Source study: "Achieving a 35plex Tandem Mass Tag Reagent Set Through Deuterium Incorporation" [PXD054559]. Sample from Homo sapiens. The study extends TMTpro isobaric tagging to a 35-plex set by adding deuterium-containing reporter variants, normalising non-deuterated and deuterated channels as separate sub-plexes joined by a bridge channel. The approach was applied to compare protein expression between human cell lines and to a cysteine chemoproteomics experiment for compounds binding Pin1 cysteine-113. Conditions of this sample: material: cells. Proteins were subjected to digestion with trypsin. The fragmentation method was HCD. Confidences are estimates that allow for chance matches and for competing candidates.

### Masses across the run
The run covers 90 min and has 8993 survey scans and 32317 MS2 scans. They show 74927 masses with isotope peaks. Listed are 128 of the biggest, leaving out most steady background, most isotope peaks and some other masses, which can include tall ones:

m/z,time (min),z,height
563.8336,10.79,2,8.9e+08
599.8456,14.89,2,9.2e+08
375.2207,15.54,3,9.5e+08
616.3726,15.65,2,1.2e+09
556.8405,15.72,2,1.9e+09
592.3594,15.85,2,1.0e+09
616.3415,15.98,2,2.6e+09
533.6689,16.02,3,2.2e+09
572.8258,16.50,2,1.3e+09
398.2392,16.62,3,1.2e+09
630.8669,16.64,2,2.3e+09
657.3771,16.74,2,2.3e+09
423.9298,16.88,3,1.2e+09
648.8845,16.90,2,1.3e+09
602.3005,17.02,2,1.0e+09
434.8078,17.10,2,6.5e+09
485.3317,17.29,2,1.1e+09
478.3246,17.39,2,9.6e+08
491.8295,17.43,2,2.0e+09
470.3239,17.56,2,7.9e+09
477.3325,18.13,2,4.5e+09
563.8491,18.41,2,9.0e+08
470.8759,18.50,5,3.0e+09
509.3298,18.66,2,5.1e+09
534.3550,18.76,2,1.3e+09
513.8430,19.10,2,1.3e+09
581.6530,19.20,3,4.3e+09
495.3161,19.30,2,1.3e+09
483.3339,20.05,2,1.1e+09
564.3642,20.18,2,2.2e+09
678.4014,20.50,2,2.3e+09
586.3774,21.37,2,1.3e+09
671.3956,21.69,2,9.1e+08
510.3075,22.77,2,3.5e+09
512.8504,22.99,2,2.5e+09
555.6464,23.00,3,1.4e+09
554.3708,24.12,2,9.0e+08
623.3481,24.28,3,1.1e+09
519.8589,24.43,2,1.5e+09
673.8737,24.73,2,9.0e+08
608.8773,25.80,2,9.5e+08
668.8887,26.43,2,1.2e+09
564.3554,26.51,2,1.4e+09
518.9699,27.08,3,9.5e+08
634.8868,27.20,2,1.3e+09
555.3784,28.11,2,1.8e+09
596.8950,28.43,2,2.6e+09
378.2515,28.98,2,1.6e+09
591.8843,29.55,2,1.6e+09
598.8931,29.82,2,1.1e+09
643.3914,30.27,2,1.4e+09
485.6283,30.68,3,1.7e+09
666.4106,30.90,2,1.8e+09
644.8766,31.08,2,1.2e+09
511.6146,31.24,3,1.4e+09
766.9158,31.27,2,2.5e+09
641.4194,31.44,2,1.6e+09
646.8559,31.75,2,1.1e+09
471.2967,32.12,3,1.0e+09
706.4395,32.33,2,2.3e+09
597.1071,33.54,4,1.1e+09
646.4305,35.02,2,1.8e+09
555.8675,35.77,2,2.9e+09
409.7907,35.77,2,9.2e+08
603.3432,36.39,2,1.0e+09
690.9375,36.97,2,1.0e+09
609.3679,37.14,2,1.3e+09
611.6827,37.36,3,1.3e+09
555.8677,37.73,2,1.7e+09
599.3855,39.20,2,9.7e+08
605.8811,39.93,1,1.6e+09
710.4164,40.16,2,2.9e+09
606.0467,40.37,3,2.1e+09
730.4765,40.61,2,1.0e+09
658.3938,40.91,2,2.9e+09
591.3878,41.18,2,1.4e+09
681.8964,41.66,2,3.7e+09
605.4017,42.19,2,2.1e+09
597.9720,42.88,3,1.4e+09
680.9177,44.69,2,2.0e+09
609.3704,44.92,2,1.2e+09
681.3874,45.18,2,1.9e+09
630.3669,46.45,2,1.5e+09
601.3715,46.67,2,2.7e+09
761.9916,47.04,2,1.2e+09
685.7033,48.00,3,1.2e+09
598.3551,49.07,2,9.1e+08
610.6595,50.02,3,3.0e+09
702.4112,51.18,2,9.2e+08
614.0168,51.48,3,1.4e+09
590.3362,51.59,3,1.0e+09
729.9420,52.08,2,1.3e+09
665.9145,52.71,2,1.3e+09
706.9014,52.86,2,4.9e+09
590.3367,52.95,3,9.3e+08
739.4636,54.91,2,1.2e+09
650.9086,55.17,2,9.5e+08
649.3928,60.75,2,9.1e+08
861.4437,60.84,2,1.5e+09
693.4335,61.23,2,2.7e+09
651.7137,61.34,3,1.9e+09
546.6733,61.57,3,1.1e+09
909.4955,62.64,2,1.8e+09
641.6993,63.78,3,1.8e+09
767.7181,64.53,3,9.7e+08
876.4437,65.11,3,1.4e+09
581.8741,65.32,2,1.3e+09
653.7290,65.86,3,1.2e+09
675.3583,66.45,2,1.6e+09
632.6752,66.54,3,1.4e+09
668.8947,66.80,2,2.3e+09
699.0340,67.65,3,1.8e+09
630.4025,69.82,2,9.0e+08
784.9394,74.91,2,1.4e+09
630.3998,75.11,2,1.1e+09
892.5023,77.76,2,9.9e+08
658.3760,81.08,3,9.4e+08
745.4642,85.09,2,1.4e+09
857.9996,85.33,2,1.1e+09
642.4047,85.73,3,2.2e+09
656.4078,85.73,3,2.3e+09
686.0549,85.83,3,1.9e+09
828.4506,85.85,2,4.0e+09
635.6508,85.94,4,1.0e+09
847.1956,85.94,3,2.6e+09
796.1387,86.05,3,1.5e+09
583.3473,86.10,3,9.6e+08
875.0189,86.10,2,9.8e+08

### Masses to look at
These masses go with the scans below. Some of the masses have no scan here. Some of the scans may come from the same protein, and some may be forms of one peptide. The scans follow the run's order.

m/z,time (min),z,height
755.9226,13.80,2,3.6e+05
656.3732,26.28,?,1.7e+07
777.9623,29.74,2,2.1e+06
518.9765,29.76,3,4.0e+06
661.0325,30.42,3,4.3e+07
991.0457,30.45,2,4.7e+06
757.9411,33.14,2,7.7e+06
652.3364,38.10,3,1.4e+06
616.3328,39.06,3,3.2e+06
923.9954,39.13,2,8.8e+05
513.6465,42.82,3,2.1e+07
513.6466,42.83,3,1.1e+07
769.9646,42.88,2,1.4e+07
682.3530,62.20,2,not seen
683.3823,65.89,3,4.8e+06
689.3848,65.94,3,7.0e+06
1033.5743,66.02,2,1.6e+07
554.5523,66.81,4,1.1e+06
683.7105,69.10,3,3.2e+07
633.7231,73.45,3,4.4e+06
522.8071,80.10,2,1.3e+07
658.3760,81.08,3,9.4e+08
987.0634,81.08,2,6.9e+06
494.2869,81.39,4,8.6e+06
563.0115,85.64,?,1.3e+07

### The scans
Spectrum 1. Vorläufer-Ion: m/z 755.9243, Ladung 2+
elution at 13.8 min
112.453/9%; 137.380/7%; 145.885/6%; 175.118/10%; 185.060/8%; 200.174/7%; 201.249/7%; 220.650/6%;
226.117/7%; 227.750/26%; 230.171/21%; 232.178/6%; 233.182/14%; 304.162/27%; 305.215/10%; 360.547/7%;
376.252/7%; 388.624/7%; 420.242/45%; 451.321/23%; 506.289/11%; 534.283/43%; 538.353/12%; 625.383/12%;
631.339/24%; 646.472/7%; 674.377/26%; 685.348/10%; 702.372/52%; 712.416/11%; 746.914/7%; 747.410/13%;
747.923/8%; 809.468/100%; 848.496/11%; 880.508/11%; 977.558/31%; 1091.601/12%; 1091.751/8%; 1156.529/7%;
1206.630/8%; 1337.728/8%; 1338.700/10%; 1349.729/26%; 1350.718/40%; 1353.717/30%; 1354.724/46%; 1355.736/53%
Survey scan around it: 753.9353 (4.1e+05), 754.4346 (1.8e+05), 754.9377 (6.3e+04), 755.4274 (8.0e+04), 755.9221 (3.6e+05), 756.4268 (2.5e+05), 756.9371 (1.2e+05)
Best hit: [TMTpro]-DNPAPSSSK[TMTpro] - 99%
From: DDB1- and CUL4-associated factor 5 (DCAF5, Q96JK2)
Ions assigned:
ion	m/z
whole tag	305.215
b1	420.242
y1	451.321
a2	506.289
b2	534.283
y2	538.353
y3	625.383
b3	631.339
a4	674.377
b4-NH3	685.348
b4	702.372
y4	712.416
precursor-H2O^2	746.914
precursor-NH3^2	747.410
y5	809.468
y6	880.508
y7	977.558
y8	1091.601

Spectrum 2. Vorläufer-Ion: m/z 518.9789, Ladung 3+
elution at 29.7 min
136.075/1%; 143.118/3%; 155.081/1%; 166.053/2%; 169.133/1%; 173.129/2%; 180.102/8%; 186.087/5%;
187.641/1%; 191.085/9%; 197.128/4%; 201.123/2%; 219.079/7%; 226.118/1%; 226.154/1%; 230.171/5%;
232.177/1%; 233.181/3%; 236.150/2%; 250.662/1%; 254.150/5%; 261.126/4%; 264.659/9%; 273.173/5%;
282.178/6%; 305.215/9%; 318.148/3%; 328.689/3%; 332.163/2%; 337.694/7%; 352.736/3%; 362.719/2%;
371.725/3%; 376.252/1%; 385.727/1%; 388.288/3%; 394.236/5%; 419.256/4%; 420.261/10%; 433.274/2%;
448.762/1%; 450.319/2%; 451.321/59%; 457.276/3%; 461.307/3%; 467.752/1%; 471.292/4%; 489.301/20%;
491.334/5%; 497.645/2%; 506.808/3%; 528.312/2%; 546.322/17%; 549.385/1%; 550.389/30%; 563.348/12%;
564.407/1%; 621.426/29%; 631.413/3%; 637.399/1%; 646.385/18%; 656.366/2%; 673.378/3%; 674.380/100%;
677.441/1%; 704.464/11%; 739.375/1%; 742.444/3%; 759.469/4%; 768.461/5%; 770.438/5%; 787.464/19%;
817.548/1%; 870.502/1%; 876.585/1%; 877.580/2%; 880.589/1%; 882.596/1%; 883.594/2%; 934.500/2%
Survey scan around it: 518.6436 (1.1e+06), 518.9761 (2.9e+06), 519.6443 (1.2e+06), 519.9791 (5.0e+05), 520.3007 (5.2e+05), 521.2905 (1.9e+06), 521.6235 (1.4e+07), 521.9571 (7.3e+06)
Best hit: [TMTpro]-PSGQIM[Oxidation]AVK[TMTpro] - 99%
From: Dual specificity mitogen-activated protein kinase kinase 4 (MAP2K4, P45985) (or a close relative)
Ions assigned:
ion	m/z
internal-GQ	186.087
internal-M[Oxidation]A-CO	191.085
internal-M[Oxidation]A	219.079
internal-IM[Oxidation]	261.126
whole tag	305.215
internal-M[Oxidation]AV	318.148
internal-IM[Oxidation]A	332.163
y1	451.321
a2	461.307
b2-H2O	471.292
b2	489.301
precursor-CH4SO^3	497.645
b3-H2O	528.312
b3	546.322
y2	550.389
y3	621.426
a4	646.385
b4-H2O	656.366
b4	674.380
y4-CH4SO	704.464
a5	759.469
y4	768.461
b5-NH3	770.438
b5	787.464
y5-CH4SO	817.548
b6-CH4SO	870.502
b6	934.500

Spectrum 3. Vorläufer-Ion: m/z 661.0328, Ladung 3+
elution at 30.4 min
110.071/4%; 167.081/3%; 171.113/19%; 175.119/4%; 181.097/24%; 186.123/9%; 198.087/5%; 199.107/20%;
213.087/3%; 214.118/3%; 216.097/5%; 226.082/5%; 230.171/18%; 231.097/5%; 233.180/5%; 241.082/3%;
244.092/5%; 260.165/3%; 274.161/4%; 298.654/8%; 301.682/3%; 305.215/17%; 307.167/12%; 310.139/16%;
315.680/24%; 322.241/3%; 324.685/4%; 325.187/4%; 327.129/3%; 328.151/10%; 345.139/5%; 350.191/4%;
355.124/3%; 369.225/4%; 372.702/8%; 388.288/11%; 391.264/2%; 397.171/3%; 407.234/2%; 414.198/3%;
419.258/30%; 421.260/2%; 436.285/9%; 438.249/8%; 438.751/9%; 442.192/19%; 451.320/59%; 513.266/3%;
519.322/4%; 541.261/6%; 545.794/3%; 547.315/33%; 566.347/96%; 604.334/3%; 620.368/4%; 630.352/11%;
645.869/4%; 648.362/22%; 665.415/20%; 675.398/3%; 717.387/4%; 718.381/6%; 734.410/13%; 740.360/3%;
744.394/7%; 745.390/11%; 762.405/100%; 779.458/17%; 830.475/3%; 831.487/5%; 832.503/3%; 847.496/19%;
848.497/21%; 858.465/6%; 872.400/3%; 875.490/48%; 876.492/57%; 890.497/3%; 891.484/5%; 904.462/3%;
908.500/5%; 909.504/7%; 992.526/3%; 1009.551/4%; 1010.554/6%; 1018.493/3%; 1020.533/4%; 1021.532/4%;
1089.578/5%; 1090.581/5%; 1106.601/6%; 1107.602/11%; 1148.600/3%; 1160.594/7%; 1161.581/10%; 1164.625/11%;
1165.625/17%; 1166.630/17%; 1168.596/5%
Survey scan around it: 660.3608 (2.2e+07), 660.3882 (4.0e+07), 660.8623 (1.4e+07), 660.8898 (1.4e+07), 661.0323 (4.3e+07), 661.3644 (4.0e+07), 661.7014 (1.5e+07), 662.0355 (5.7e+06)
Best hit: [TMTpro]-NQTNLPTENVDK[TMTpro] - 99%
From: TRPM8 channel-associated factor 1 (TCAF1, Q9Y4C2)
Ions assigned:
ion	m/z
internal-PT-CO	171.113
internal-PT-H2O	181.097
internal-NV-CO	186.123
internal-TN-H2O	198.087
internal-PT	199.107
internal-TE-H2O	213.087
internal-NV	214.118
internal-TN	216.097
internal-EN-H2O	226.082
internal-TE	231.097
internal-EN	244.092
whole tag	305.215
internal-PTE-H2O	310.139
internal-NLP	325.187
internal-TEN-H2O	327.129
internal-PTE	328.151
internal-TEN	345.139
a1	391.264
b1	419.258
internal-PTEN	442.192
y1	451.320
a2	519.322
internal-PTENV	541.261
b2	547.315
y2	566.347
a3	620.368
b3-H2O	630.352
b3	648.362
y3	665.415
a4	734.410
b4-H2O	744.394
b4	762.405
y4	779.458
a5	847.496
b5-NH3	858.465
b5	875.490
y5-H2O	890.497
y5	908.500
y6-NH3	992.526
y6	1009.551
y7-NH3	1089.578
y7-NH3 13C	1090.581
y7	1106.601

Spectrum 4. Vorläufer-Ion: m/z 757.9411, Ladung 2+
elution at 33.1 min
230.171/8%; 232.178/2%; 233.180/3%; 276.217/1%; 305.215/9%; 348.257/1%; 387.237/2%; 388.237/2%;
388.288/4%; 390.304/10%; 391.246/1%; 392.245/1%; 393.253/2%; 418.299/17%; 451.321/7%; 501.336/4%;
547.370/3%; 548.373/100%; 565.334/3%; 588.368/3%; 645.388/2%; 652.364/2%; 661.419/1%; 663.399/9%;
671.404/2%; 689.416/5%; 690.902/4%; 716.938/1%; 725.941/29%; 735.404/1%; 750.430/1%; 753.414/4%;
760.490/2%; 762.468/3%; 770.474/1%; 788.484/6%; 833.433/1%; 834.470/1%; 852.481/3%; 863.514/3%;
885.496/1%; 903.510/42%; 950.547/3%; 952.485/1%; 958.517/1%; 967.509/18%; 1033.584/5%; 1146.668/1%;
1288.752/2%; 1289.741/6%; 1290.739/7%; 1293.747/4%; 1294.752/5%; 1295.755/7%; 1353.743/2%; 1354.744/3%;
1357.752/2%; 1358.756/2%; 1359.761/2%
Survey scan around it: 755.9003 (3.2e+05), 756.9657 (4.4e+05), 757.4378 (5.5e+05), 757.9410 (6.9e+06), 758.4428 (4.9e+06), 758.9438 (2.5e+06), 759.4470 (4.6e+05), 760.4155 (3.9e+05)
Best hit: [TMTpro]-LM[Oxidation]STVDPK[TMTpro] - 99%
From: Serine/arginine-rich splicing factor 11 (SRSF11, Q05519)
Ions assigned:
ion	m/z
whole tag	305.215
a1	390.304
b1	418.299
y1	451.321
b2-CH4SO	501.336
y2	548.373
b2	565.334
b3-CH4SO	588.368
y3-H2O	645.388
b3	652.364
y3	663.399
b4-CH4SO	689.416
precursor-CH4SO^2	725.941
b4-H2O	735.404
b4	753.414
y4	762.468
b5-CH4SO	788.484
b5-H2O	834.470
b5	852.481
y5	863.514
b6-CH4SO	903.510
y6	950.547
b6	967.509
y7-CH4SO	1033.584

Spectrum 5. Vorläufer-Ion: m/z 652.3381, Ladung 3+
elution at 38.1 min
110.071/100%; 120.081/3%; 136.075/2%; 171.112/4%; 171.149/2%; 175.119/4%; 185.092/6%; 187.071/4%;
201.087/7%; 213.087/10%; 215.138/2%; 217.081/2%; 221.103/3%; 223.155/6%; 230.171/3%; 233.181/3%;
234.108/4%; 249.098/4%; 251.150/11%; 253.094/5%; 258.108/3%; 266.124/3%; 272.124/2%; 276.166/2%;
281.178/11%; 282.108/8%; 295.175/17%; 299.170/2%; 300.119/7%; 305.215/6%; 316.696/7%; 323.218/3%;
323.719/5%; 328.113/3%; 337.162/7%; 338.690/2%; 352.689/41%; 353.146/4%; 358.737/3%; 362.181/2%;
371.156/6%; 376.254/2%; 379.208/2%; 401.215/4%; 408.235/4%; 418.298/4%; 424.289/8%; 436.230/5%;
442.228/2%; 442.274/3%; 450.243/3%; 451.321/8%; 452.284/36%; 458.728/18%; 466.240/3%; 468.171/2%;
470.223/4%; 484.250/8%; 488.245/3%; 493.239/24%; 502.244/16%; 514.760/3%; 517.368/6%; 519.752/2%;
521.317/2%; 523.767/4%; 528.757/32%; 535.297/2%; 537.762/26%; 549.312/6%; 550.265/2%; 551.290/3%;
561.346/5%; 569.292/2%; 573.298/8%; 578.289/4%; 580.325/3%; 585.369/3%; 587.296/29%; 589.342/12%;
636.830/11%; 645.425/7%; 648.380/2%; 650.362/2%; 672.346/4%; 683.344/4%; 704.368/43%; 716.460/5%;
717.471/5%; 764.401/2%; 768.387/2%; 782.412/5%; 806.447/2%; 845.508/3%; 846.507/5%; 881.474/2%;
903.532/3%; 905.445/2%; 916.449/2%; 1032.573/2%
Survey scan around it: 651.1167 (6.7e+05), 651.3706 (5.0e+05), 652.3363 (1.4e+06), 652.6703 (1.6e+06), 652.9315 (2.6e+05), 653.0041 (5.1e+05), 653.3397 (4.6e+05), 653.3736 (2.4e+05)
Best hit: [TMTpro]-FHDPDSAVVAQHLTN - 99%
From: Serine/arginine-rich splicing factor 11 (SRSF11, Q05519)
Ions assigned:
ion	m/z
imm H	110.071
imm F	120.081
internal-AV	171.112
internal-DP-CO	185.092
internal-DP	213.087
internal-LT	215.138
y2-NH3	217.081
internal-HL-CO	223.155
y2	234.108
internal-HL	251.150
internal-HD	253.094
internal-QH	266.124
internal-PDS-H2O	282.108
b2^2	295.175
internal-VAQ	299.170
internal-PDS	300.119
whole tag	305.215
internal-DPD	328.113
internal-AQH	337.162
b3^2	352.689
internal-PDSA	371.156
internal-QHL	379.208
b4^2	401.215
a1	424.289
internal-VAQH	436.230
internal-AQHL	450.243
b1	452.284
b5^2	458.728
y4-H2O	466.240
internal-PDSAV	470.223
y4	484.250
b6-H2O^2	493.239
b6^2	502.244
b7-H2O^2	528.757
b7^2	537.762
a2	561.346
internal-PDSAVV	569.292
b8-H2O^2	578.289
b8^2	587.296
b2	589.342
b9^2	636.830
b10^2	672.346
y6	683.344
b3	704.368
y7-H2O	764.401
y7	782.412
y8	881.474
b5	916.449

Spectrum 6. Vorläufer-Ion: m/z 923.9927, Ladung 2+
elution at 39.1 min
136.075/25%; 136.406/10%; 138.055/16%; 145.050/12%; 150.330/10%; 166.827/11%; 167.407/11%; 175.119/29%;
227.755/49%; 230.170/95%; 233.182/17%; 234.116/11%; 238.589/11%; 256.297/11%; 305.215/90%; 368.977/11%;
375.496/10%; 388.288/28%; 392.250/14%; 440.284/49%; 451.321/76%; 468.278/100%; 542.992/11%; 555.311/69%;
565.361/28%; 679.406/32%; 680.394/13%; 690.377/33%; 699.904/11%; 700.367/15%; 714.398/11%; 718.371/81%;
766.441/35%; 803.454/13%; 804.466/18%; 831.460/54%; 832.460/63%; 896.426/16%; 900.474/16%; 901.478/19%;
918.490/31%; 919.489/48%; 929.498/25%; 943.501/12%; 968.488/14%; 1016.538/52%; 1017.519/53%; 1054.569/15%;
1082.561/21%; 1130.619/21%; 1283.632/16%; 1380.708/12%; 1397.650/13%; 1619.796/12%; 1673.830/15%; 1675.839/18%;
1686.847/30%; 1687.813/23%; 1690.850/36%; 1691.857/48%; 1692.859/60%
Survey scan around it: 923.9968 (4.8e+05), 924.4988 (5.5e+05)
Best hit: [TMTpro]-YSYISYSNNK[TMTpro] - 99%
From: DDB1- and CUL4-associated factor 5 (DCAF5, Q96JK2)
Ions assigned:
ion	m/z
imm Y	136.075
whole tag	305.215
a1	440.284
y1	451.321
b1	468.278
b2	555.311
y2	565.361
y3	679.406
a3	690.377
b3-H2O	700.367
b3	718.371
y4	766.441
b4	831.460
b5-H2O	900.474
b5	918.490
y5	929.498
y6	1016.538

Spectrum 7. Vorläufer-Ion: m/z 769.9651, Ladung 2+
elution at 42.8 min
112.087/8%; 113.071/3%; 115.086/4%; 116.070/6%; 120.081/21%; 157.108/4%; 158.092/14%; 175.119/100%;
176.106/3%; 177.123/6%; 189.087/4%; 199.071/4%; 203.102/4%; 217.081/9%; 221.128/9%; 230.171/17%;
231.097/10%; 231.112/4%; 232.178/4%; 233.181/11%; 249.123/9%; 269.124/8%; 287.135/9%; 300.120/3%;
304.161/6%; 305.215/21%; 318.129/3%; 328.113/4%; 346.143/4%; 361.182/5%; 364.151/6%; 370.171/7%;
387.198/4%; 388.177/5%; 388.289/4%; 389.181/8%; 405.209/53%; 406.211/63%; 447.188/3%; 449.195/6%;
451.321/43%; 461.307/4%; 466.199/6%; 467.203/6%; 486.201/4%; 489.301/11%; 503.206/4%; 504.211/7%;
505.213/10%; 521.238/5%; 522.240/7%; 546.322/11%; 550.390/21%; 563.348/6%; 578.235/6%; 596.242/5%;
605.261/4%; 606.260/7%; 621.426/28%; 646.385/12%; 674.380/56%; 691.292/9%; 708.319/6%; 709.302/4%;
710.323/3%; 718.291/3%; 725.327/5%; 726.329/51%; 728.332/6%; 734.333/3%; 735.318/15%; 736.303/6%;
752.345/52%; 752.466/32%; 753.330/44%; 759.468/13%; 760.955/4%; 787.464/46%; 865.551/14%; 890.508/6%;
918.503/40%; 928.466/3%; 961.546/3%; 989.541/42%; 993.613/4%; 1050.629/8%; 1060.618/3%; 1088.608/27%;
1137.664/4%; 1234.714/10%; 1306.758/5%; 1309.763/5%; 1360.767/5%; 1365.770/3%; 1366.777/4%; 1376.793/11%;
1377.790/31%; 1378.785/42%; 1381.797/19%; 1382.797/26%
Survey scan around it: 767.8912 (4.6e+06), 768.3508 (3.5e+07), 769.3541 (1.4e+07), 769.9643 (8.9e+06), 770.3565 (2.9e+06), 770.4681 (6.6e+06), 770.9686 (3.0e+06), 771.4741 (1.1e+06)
Relative to scan 2, the neutral mass is about 16.00 Da lighter. The peaks in common include scan 2's b2, b3, b4, b5, y1, y2 and y3. Shifted by that mass: scan 2's b6 to 918.503, y4 to 752.466.
Best hit: [TMTpro]-PSGQIMAVK[TMTpro] - 99%
From: Dual specificity mitogen-activated protein kinase kinase 4 (MAP2K4, P45985) (or a close relative)
Ions assigned:
ion	m/z
whole tag	305.215
y1	451.321
a2	461.307
b2	489.301
b3	546.322
y2	550.390
y3	621.426
a4	646.385
b4	674.380
y4	752.466
a5	759.468
precursor-H2O^2	760.955
b5	787.464
y5	865.551
a6	890.508
b6	918.503
a7	961.546
b7	989.541
y6	993.613
y7	1050.629
a8	1060.618
b8	1088.608
y8	1137.664

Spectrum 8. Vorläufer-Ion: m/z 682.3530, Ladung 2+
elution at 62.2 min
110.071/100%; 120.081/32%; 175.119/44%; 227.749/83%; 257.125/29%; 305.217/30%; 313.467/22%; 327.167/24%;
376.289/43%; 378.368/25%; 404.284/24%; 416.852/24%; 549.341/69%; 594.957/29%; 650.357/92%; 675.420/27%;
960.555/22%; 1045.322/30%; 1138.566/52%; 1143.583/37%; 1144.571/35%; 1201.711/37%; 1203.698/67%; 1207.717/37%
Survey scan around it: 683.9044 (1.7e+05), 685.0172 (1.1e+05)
Best hit: not identified

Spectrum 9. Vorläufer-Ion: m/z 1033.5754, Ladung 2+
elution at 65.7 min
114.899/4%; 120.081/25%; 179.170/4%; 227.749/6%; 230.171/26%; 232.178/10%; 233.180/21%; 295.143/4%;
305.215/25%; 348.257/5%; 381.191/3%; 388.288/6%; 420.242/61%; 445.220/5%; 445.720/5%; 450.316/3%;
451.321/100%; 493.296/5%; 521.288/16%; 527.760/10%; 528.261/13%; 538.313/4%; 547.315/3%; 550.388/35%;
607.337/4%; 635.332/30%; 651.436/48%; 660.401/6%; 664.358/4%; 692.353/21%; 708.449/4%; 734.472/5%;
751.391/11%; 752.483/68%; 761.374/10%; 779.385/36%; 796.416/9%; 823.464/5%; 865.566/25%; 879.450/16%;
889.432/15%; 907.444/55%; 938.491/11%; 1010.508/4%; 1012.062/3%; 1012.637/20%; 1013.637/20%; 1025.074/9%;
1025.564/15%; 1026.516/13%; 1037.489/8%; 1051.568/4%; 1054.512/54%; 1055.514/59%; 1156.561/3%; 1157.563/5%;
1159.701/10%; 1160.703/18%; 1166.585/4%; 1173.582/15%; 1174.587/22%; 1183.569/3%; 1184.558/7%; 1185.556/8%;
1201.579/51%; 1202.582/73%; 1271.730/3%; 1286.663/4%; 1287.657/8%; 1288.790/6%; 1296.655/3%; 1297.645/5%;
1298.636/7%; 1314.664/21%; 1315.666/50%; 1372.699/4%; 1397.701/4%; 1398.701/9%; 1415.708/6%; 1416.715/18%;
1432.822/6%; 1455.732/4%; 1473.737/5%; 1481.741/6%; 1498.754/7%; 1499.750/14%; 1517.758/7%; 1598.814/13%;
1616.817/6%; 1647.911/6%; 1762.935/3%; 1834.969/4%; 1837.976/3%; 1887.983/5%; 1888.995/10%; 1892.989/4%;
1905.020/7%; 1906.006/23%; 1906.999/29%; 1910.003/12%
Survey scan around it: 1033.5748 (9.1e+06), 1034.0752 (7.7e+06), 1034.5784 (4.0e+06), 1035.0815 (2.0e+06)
Best hit: [TMTpro]-DTNGSQFFITTVK[TMTpro] - 99%
From: Peptidyl-prolyl cis-trans isomerase B (PPIB, P23284)
Ions assigned:
ion	m/z
imm F	120.081
internal-FF	295.143
whole tag	305.215
b1	420.242
y1	451.321
a2	493.296
b2	521.288
y2	550.388
a3	607.337
b3	635.332
y3	651.436
a4	664.358
b4	692.353
y4-H2O	734.472
a5	751.391
y4	752.483
b5-H2O	761.374
b5	779.385
y5	865.566
a6	879.450
b6-H2O	889.432
b6	907.444
y6	1012.637
y6 13C	1013.637
a7	1026.516
b7-NH3	1037.489
b7	1054.512
b7 13C	1055.514
y7	1159.701
a8	1173.582
b8-H2O	1183.569
b8-NH3	1184.558
b8-NH3 13C	1185.556
b8	1201.579
b8 13C	1202.582
a9	1286.663
b9-H2O	1296.655
b9-NH3	1297.645
b9	1314.664
b10-H2O	1397.701
b10	1415.708
b11-H2O	1498.754
b12-NH3	1598.814

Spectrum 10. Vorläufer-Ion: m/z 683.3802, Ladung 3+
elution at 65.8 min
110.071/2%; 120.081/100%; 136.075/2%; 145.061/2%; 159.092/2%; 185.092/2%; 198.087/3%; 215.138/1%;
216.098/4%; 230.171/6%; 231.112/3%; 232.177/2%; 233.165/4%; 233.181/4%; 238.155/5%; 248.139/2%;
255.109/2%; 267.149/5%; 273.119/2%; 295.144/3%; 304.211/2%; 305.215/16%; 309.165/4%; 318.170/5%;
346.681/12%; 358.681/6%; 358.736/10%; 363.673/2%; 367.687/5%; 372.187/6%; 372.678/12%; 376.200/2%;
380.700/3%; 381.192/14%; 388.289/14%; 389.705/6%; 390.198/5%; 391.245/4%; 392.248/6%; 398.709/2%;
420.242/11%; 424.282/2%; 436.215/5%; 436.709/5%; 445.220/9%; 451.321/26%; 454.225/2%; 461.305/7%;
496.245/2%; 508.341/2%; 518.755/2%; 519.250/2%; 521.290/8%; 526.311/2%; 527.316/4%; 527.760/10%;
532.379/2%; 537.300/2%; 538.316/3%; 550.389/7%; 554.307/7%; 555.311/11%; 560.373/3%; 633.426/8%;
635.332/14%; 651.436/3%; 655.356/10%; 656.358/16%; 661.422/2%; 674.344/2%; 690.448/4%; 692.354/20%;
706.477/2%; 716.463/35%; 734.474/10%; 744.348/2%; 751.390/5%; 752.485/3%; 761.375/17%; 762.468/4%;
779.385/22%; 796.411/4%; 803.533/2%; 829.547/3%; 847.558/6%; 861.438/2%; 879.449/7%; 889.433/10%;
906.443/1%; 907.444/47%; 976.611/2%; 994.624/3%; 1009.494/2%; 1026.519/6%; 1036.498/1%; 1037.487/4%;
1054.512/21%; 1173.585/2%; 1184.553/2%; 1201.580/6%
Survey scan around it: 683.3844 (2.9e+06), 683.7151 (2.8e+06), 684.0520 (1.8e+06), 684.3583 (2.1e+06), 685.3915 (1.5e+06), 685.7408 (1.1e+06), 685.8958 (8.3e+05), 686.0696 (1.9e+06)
Best hit: unassigned

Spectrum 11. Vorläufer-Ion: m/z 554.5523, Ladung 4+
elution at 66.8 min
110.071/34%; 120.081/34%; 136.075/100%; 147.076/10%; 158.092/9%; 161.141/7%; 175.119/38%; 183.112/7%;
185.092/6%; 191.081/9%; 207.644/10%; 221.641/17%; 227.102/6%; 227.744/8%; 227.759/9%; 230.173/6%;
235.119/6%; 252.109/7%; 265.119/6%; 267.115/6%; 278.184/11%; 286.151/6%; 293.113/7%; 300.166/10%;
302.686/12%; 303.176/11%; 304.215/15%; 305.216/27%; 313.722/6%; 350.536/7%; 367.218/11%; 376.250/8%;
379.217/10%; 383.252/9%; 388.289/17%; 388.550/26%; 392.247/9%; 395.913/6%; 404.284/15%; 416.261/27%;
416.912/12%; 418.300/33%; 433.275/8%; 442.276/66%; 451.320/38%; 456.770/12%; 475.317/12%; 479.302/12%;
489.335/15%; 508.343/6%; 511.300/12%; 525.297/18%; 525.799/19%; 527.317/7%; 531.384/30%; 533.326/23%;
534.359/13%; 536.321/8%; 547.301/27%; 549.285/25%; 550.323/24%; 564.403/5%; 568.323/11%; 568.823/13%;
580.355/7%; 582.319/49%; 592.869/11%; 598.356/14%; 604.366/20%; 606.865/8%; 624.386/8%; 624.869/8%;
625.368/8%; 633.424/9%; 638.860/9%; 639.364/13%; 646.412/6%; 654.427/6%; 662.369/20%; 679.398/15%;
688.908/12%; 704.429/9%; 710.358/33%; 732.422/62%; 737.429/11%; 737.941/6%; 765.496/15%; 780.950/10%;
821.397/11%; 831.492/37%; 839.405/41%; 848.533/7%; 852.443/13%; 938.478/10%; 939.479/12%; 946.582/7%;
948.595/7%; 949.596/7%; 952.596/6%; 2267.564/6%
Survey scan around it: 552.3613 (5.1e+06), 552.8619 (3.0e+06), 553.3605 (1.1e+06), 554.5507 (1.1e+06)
Best hit: [TMTpro]-LLPHM[Oxidation]HNIVEYMLQR picked at isotope +1 - 99%
From: Transportin-1 (TNPO1, Q92973)
Ions assigned:
ion	m/z
imm H	110.071
imm Y	136.075
y1-NH3	158.092
y1	175.119
y2-NH3	286.151
y2	303.176
whole tag	305.216
b6^3	350.536
b4^2	383.252
b7^3	388.550
y3	416.261
b1	418.300
b5^2	456.770
b6^2	525.297
b6^2 13C	525.799
b2	531.384
y4	547.301
b7^2	582.319
b8^2	638.860
b8^2 13C	639.364
b9-H2O^2	679.398
y5	710.358
b4	765.496
y6-H2O	821.397
y6	839.405
b5-CH4SO	848.533
y7	938.478
y7 13C	939.479

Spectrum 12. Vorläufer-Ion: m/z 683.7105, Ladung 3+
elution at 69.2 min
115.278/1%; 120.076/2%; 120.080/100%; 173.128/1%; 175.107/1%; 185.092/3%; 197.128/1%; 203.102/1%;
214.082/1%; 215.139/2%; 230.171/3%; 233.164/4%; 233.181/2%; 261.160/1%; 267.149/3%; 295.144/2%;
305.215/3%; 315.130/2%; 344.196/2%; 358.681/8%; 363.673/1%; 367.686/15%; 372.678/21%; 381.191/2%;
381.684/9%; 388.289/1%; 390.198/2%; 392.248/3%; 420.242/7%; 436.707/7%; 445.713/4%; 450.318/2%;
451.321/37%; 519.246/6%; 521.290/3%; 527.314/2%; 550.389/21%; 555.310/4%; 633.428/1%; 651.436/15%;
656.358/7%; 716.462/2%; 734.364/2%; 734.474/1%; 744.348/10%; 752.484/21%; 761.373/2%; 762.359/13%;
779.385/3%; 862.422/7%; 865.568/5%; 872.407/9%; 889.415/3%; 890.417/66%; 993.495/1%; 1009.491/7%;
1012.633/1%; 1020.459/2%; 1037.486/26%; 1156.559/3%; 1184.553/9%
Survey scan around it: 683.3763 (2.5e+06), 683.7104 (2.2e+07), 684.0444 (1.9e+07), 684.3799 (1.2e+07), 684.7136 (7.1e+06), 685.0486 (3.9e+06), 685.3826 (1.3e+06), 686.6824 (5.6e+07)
Against scan 9, this peptide measures about 17.03 Da lighter. Recurring here: that scan's b1, b2, y1, y2, y3, y4, y5 and y6. Moved by the same mass: that scan's b5 to 762.359, b6 to 890.417, b7 to 1037.486, b8 to 1184.553.
Best hit: [TMTpro]-DTN[Ammonia-loss]GSQFFITTVK[TMTpro] - 65% or [TMTpro]-DTNGSQ[Ammonia-loss]FFITTVK[TMTpro] - 10%
Localization is not certain.
From: Peptidyl-prolyl cis-trans isomerase B (PPIB, P23284), if the peptide is right
Ions assigned, taking the likeliest candidate:
ion	m/z
imm F	120.080
internal-TT-CO	175.107
internal-TT-H2O	185.092
internal-IT-H2O	197.128
internal-TT	203.102
internal-IT	215.139
internal-FI-CO	233.164
internal-FI	261.160
internal-FF-CO	267.149
internal-FF	295.144
whole tag	305.215
a1	392.248
b1	420.242
y1	451.321
b2	521.290
y2	550.389
y3-H2O	633.428
y3	651.436
a5	734.364
y4-H2O	734.474
b5-H2O	744.348
y4	752.484
b5	762.359
a6	862.422
y5	865.568
b6-H2O	872.407
b6	890.417
a7	1009.491
y6	1012.633
b7-NH3	1020.459
b7	1037.486
a8	1156.559
b8	1184.553

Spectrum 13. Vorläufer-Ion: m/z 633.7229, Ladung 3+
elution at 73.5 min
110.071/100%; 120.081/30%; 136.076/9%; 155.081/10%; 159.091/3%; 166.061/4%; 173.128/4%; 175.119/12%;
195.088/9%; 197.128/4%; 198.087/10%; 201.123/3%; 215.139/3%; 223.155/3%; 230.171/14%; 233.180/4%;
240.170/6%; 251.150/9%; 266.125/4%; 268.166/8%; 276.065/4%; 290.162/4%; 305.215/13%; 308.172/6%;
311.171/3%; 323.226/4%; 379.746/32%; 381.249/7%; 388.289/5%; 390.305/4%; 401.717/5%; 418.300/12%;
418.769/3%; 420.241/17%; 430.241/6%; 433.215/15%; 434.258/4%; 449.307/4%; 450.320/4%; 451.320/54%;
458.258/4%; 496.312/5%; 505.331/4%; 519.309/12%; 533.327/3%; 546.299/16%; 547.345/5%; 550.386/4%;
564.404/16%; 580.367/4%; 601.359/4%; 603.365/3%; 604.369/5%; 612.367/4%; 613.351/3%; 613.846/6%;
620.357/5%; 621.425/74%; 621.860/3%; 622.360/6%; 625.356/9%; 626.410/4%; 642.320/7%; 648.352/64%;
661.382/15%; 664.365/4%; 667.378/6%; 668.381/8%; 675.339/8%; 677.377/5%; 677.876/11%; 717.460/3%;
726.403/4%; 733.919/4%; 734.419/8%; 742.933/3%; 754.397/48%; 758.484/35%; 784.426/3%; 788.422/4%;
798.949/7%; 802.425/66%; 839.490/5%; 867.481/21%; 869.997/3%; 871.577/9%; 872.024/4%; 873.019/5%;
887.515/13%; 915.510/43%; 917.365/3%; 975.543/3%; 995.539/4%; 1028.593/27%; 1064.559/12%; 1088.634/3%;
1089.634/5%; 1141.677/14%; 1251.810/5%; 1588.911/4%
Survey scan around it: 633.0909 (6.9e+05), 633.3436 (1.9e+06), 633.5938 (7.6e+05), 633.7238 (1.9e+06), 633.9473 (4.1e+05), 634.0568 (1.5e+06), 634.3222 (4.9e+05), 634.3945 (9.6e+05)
Best hit: [TMTpro]-DVEPGILLHGLK[TMTpro] - 99%
From: Insulin-like growth factor 1 receptor (IGF1R, P08069)
Ions assigned:
ion	m/z
imm H	110.071
internal-PG	155.081
internal-HG	195.088
internal-LH-CO	223.155
internal-LH	251.150
internal-PGI	268.166
whole tag	305.215
internal-LHG	308.172
y4^2	379.746
internal-PGIL	381.249
b1	420.241
y1	451.320
b2	519.309
y2	564.404
a3	620.357
y3	621.425
y9^2	626.410
b3	648.352
b10^2	668.381
y4	758.484
b5	802.425
a6	887.515
b6	915.510
b7	1028.593
b8	1141.677
y9	1251.810

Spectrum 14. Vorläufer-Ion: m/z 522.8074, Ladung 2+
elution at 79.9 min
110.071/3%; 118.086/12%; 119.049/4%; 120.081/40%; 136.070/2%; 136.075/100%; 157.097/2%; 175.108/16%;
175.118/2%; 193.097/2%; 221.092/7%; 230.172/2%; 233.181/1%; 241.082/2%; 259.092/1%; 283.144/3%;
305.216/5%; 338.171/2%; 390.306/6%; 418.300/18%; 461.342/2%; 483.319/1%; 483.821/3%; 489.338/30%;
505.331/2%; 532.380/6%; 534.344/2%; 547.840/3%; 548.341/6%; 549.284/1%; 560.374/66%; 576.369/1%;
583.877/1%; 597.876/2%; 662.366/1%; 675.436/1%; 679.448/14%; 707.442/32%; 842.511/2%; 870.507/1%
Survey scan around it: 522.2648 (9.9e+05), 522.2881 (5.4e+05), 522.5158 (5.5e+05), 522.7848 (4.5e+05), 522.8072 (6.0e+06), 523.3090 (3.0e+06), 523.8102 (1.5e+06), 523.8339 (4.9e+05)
Best hit: [TMTpro]-LAAFYGV - 99%
From: Transportin-1 (TNPO1, Q92973) (or a close relative)
Ions assigned:
ion	m/z
y1	118.086
imm F	120.081
imm Y	136.075
y2-H2O	157.097
y2	175.108
internal-YG-CO	193.097
internal-YG	221.092
whole tag	305.216
y3	338.171
a1	390.306
b1	418.300
a2	461.342
b2	489.338
a3	532.380
b3	560.374
a4	679.448
b4	707.442
a5	842.511
b5	870.507

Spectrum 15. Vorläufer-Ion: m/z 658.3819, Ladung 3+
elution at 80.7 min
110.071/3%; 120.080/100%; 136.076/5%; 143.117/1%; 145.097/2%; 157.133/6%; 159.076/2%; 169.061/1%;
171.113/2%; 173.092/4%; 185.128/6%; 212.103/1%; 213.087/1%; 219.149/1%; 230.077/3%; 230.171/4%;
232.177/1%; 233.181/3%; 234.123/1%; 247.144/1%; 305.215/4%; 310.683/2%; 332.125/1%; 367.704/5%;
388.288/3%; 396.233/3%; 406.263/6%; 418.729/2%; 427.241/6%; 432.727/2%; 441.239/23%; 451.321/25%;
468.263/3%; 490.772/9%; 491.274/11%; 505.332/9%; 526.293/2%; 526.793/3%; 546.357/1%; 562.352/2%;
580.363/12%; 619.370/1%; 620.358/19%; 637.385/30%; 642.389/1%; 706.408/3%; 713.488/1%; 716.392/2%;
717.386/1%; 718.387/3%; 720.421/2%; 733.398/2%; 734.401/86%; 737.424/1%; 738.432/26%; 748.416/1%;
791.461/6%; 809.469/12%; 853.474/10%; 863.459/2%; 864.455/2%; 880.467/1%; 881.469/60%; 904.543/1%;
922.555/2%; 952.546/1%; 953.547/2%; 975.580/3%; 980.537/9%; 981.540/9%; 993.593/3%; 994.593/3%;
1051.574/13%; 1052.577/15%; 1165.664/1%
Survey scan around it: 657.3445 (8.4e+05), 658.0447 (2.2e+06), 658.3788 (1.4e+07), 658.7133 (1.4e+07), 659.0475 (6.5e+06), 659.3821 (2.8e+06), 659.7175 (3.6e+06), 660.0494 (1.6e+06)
Best hit: [TMTpro]-TVDNFVALATGEK[TMTpro] - 99%
From: Peptidyl-prolyl cis-trans isomerase B (PPIB, P23284)
Ions assigned:
ion	m/z
imm F	120.080
internal-VA-CO	143.117
internal-AT-CO	145.097
internal-AL-CO	157.133
internal-TG	159.076
internal-VA	171.113
internal-AT	173.092
internal-AL	185.128
internal-FV-CO	219.149
internal-DN	230.077
internal-FV	247.144
whole tag	305.215
y3-NH3^2	310.683
y5-H2O^2	396.233
b1	406.263
y1	451.321
b2	505.332
y2-H2O	562.352
y2	580.363
y3-H2O	619.370
b3	620.358
y3	637.385
a4	706.408
b4-H2O	716.392
y4-H2O	720.421
b4	734.401
y4	738.432
y5-H2O	791.461
y5	809.469
a5	853.474
b5-H2O	863.459
b5	881.469
y6-H2O	904.543
y6	922.555
a6	952.546
a6 13C	953.547
y7-H2O	975.580
b6	980.537
b6 13C	981.540
y7	993.593
y7 13C	994.593
b7	1051.574
b7 13C	1052.577

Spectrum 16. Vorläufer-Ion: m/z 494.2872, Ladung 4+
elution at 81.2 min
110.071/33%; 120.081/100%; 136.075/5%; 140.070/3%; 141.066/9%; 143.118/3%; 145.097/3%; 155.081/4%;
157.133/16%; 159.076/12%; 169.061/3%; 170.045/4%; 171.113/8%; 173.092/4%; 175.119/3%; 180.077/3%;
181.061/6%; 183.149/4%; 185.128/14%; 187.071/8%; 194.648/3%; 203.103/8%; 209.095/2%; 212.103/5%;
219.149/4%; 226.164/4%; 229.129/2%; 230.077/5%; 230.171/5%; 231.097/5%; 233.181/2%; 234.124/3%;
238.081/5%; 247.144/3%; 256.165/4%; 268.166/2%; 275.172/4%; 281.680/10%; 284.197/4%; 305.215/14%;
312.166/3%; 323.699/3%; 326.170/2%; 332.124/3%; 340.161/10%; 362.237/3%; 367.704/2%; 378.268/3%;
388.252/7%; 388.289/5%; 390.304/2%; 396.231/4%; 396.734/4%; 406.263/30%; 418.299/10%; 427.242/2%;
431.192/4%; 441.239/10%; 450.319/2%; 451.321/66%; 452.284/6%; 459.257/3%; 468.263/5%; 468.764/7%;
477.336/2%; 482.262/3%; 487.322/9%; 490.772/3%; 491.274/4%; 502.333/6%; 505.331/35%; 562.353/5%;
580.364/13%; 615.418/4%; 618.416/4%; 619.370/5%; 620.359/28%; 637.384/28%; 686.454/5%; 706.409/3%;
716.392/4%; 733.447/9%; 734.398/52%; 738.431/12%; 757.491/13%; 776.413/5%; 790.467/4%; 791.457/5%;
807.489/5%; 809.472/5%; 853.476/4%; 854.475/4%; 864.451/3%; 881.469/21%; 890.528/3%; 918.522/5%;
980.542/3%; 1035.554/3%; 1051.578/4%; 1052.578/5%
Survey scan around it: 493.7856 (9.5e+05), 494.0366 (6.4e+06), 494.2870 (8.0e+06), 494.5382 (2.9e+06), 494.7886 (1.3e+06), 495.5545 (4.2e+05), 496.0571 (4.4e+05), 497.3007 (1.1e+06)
Best hit: [TMTpro]-TVDNFVALATGEK[TMTpro] picked at isotope +1 - 99%
From: Peptidyl-prolyl cis-trans isomerase B (PPIB, P23284)
Ions assigned:
ion	m/z
imm F	120.081
internal-TG-H2O	141.066
internal-VA-CO	143.118
internal-AT-CO	145.097
internal-AT-H2O	155.081
internal-AL-CO	157.133
internal-TG	159.076
internal-GE-H2O	169.061
internal-VA	171.113
internal-AT	173.092
internal-AL	185.128
internal-GE	187.071
internal-FV-CO	219.149
y1^2	226.164
internal-DN	230.077
internal-FV	247.144
internal-ALA	256.165
y2-H2O^2	281.680
internal-VAL	284.197
whole tag	305.215
a1	378.268
y5-H2O^2	396.231
y5-H2O^2 13C	396.734
b1	406.263
y1	451.321
a2	477.336
b2-H2O	487.322
b2	505.331
y2-H2O	562.353
y2	580.364
y3-H2O	619.370
b3	620.359
y3	637.384
a4	706.409
b4-H2O	716.392
b4	734.398
y4	738.431
y5-H2O	791.457
y5	809.472
a5	853.476
a5 13C	854.475
b5-NH3	864.451
b5	881.469
b6	980.542
b7	1051.578
b7 13C	1052.578

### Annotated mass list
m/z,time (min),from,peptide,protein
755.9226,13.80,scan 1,[TMTpro]-DNPAPSSSK[TMTpro],DCAF5
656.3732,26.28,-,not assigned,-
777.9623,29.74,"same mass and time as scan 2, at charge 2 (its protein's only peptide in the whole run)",[TMTpro]-PSGQIM[Oxidation]AVK[TMTpro],MAP2K4 (or a close relative) (rests on one peptide)
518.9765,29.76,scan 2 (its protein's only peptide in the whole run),[TMTpro]-PSGQIM[Oxidation]AVK[TMTpro],MAP2K4 (or a close relative) (rests on one peptide)
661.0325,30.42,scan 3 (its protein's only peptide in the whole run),[TMTpro]-NQTNLPTENVDK[TMTpro],TCAF1 (rests on one peptide)
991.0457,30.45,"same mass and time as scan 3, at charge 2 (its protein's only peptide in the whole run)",[TMTpro]-NQTNLPTENVDK[TMTpro],TCAF1 (rests on one peptide)
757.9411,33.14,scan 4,[TMTpro]-LM[Oxidation]STVDPK[TMTpro],SRSF11
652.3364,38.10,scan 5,[TMTpro]-FHDPDSAVVAQHLTN,SRSF11
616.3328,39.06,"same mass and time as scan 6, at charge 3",[TMTpro]-YSYISYSNNK[TMTpro],DCAF5
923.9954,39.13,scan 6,[TMTpro]-YSYISYSNNK[TMTpro],DCAF5
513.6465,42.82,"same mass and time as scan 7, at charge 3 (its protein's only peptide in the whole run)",[TMTpro]-PSGQIMAVK[TMTpro],MAP2K4 (or a close relative) (rests on one peptide)
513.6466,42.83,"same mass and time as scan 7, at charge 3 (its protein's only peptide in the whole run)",[TMTpro]-PSGQIMAVK[TMTpro],MAP2K4 (or a close relative) (rests on one peptide)
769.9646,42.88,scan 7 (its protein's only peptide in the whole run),[TMTpro]-PSGQIMAVK[TMTpro],MAP2K4 (or a close relative) (rests on one peptide)
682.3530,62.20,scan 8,not assigned,-
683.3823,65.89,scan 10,not assigned,-
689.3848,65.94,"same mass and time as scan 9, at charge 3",[TMTpro]-DTNGSQFFITTVK[TMTpro],PPIB
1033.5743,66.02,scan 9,[TMTpro]-DTNGSQFFITTVK[TMTpro],PPIB
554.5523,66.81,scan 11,[TMTpro]-LLPHM[Oxidation]HNIVEYMLQR picked at isotope +1,TNPO1
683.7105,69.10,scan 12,[TMTpro]-DTN[Ammonia-loss]GSQFFITTVK[TMTpro] (uncertain),"PPIB, if the peptide is right"
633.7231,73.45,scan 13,[TMTpro]-DVEPGILLHGLK[TMTpro],IGF1R
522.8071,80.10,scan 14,[TMTpro]-LAAFYGV,TNPO1 (or a close relative)
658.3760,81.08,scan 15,[TMTpro]-TVDNFVALATGEK[TMTpro],PPIB
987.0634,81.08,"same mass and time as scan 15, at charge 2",[TMTpro]-TVDNFVALATGEK[TMTpro],PPIB
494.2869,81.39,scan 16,[TMTpro]-TVDNFVALATGEK[TMTpro] picked at isotope +1,PPIB
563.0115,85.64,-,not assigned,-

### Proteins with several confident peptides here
- Scans 1 and 6: 2 peptides of DDB1- and CUL4-associated factor 5 (DCAF5, Q96JK2). These scans cover residues 669-678 and 700-708 of its 942 residues.
- Scans 4 and 5: 2 peptides of Serine/arginine-rich splicing factor 11 (SRSF11, Q05519). These scans cover residues 83-97 and 190-197 of its 484 residues.
- Scans 9, 15 and 16: 2 peptides of Peptidyl-prolyl cis-trans isomerase B (PPIB, P23284). These scans cover residues 72-84 and 146-158 of its 216 residues. Scan 12 may belong here too.
- Scans 11 and 14: 2 peptides of Transportin-1 (TNPO1, Q92973). These scans cover residues 258-272 and 892-898 of its 898 residues. 1 of the peptides could also come from a close relative.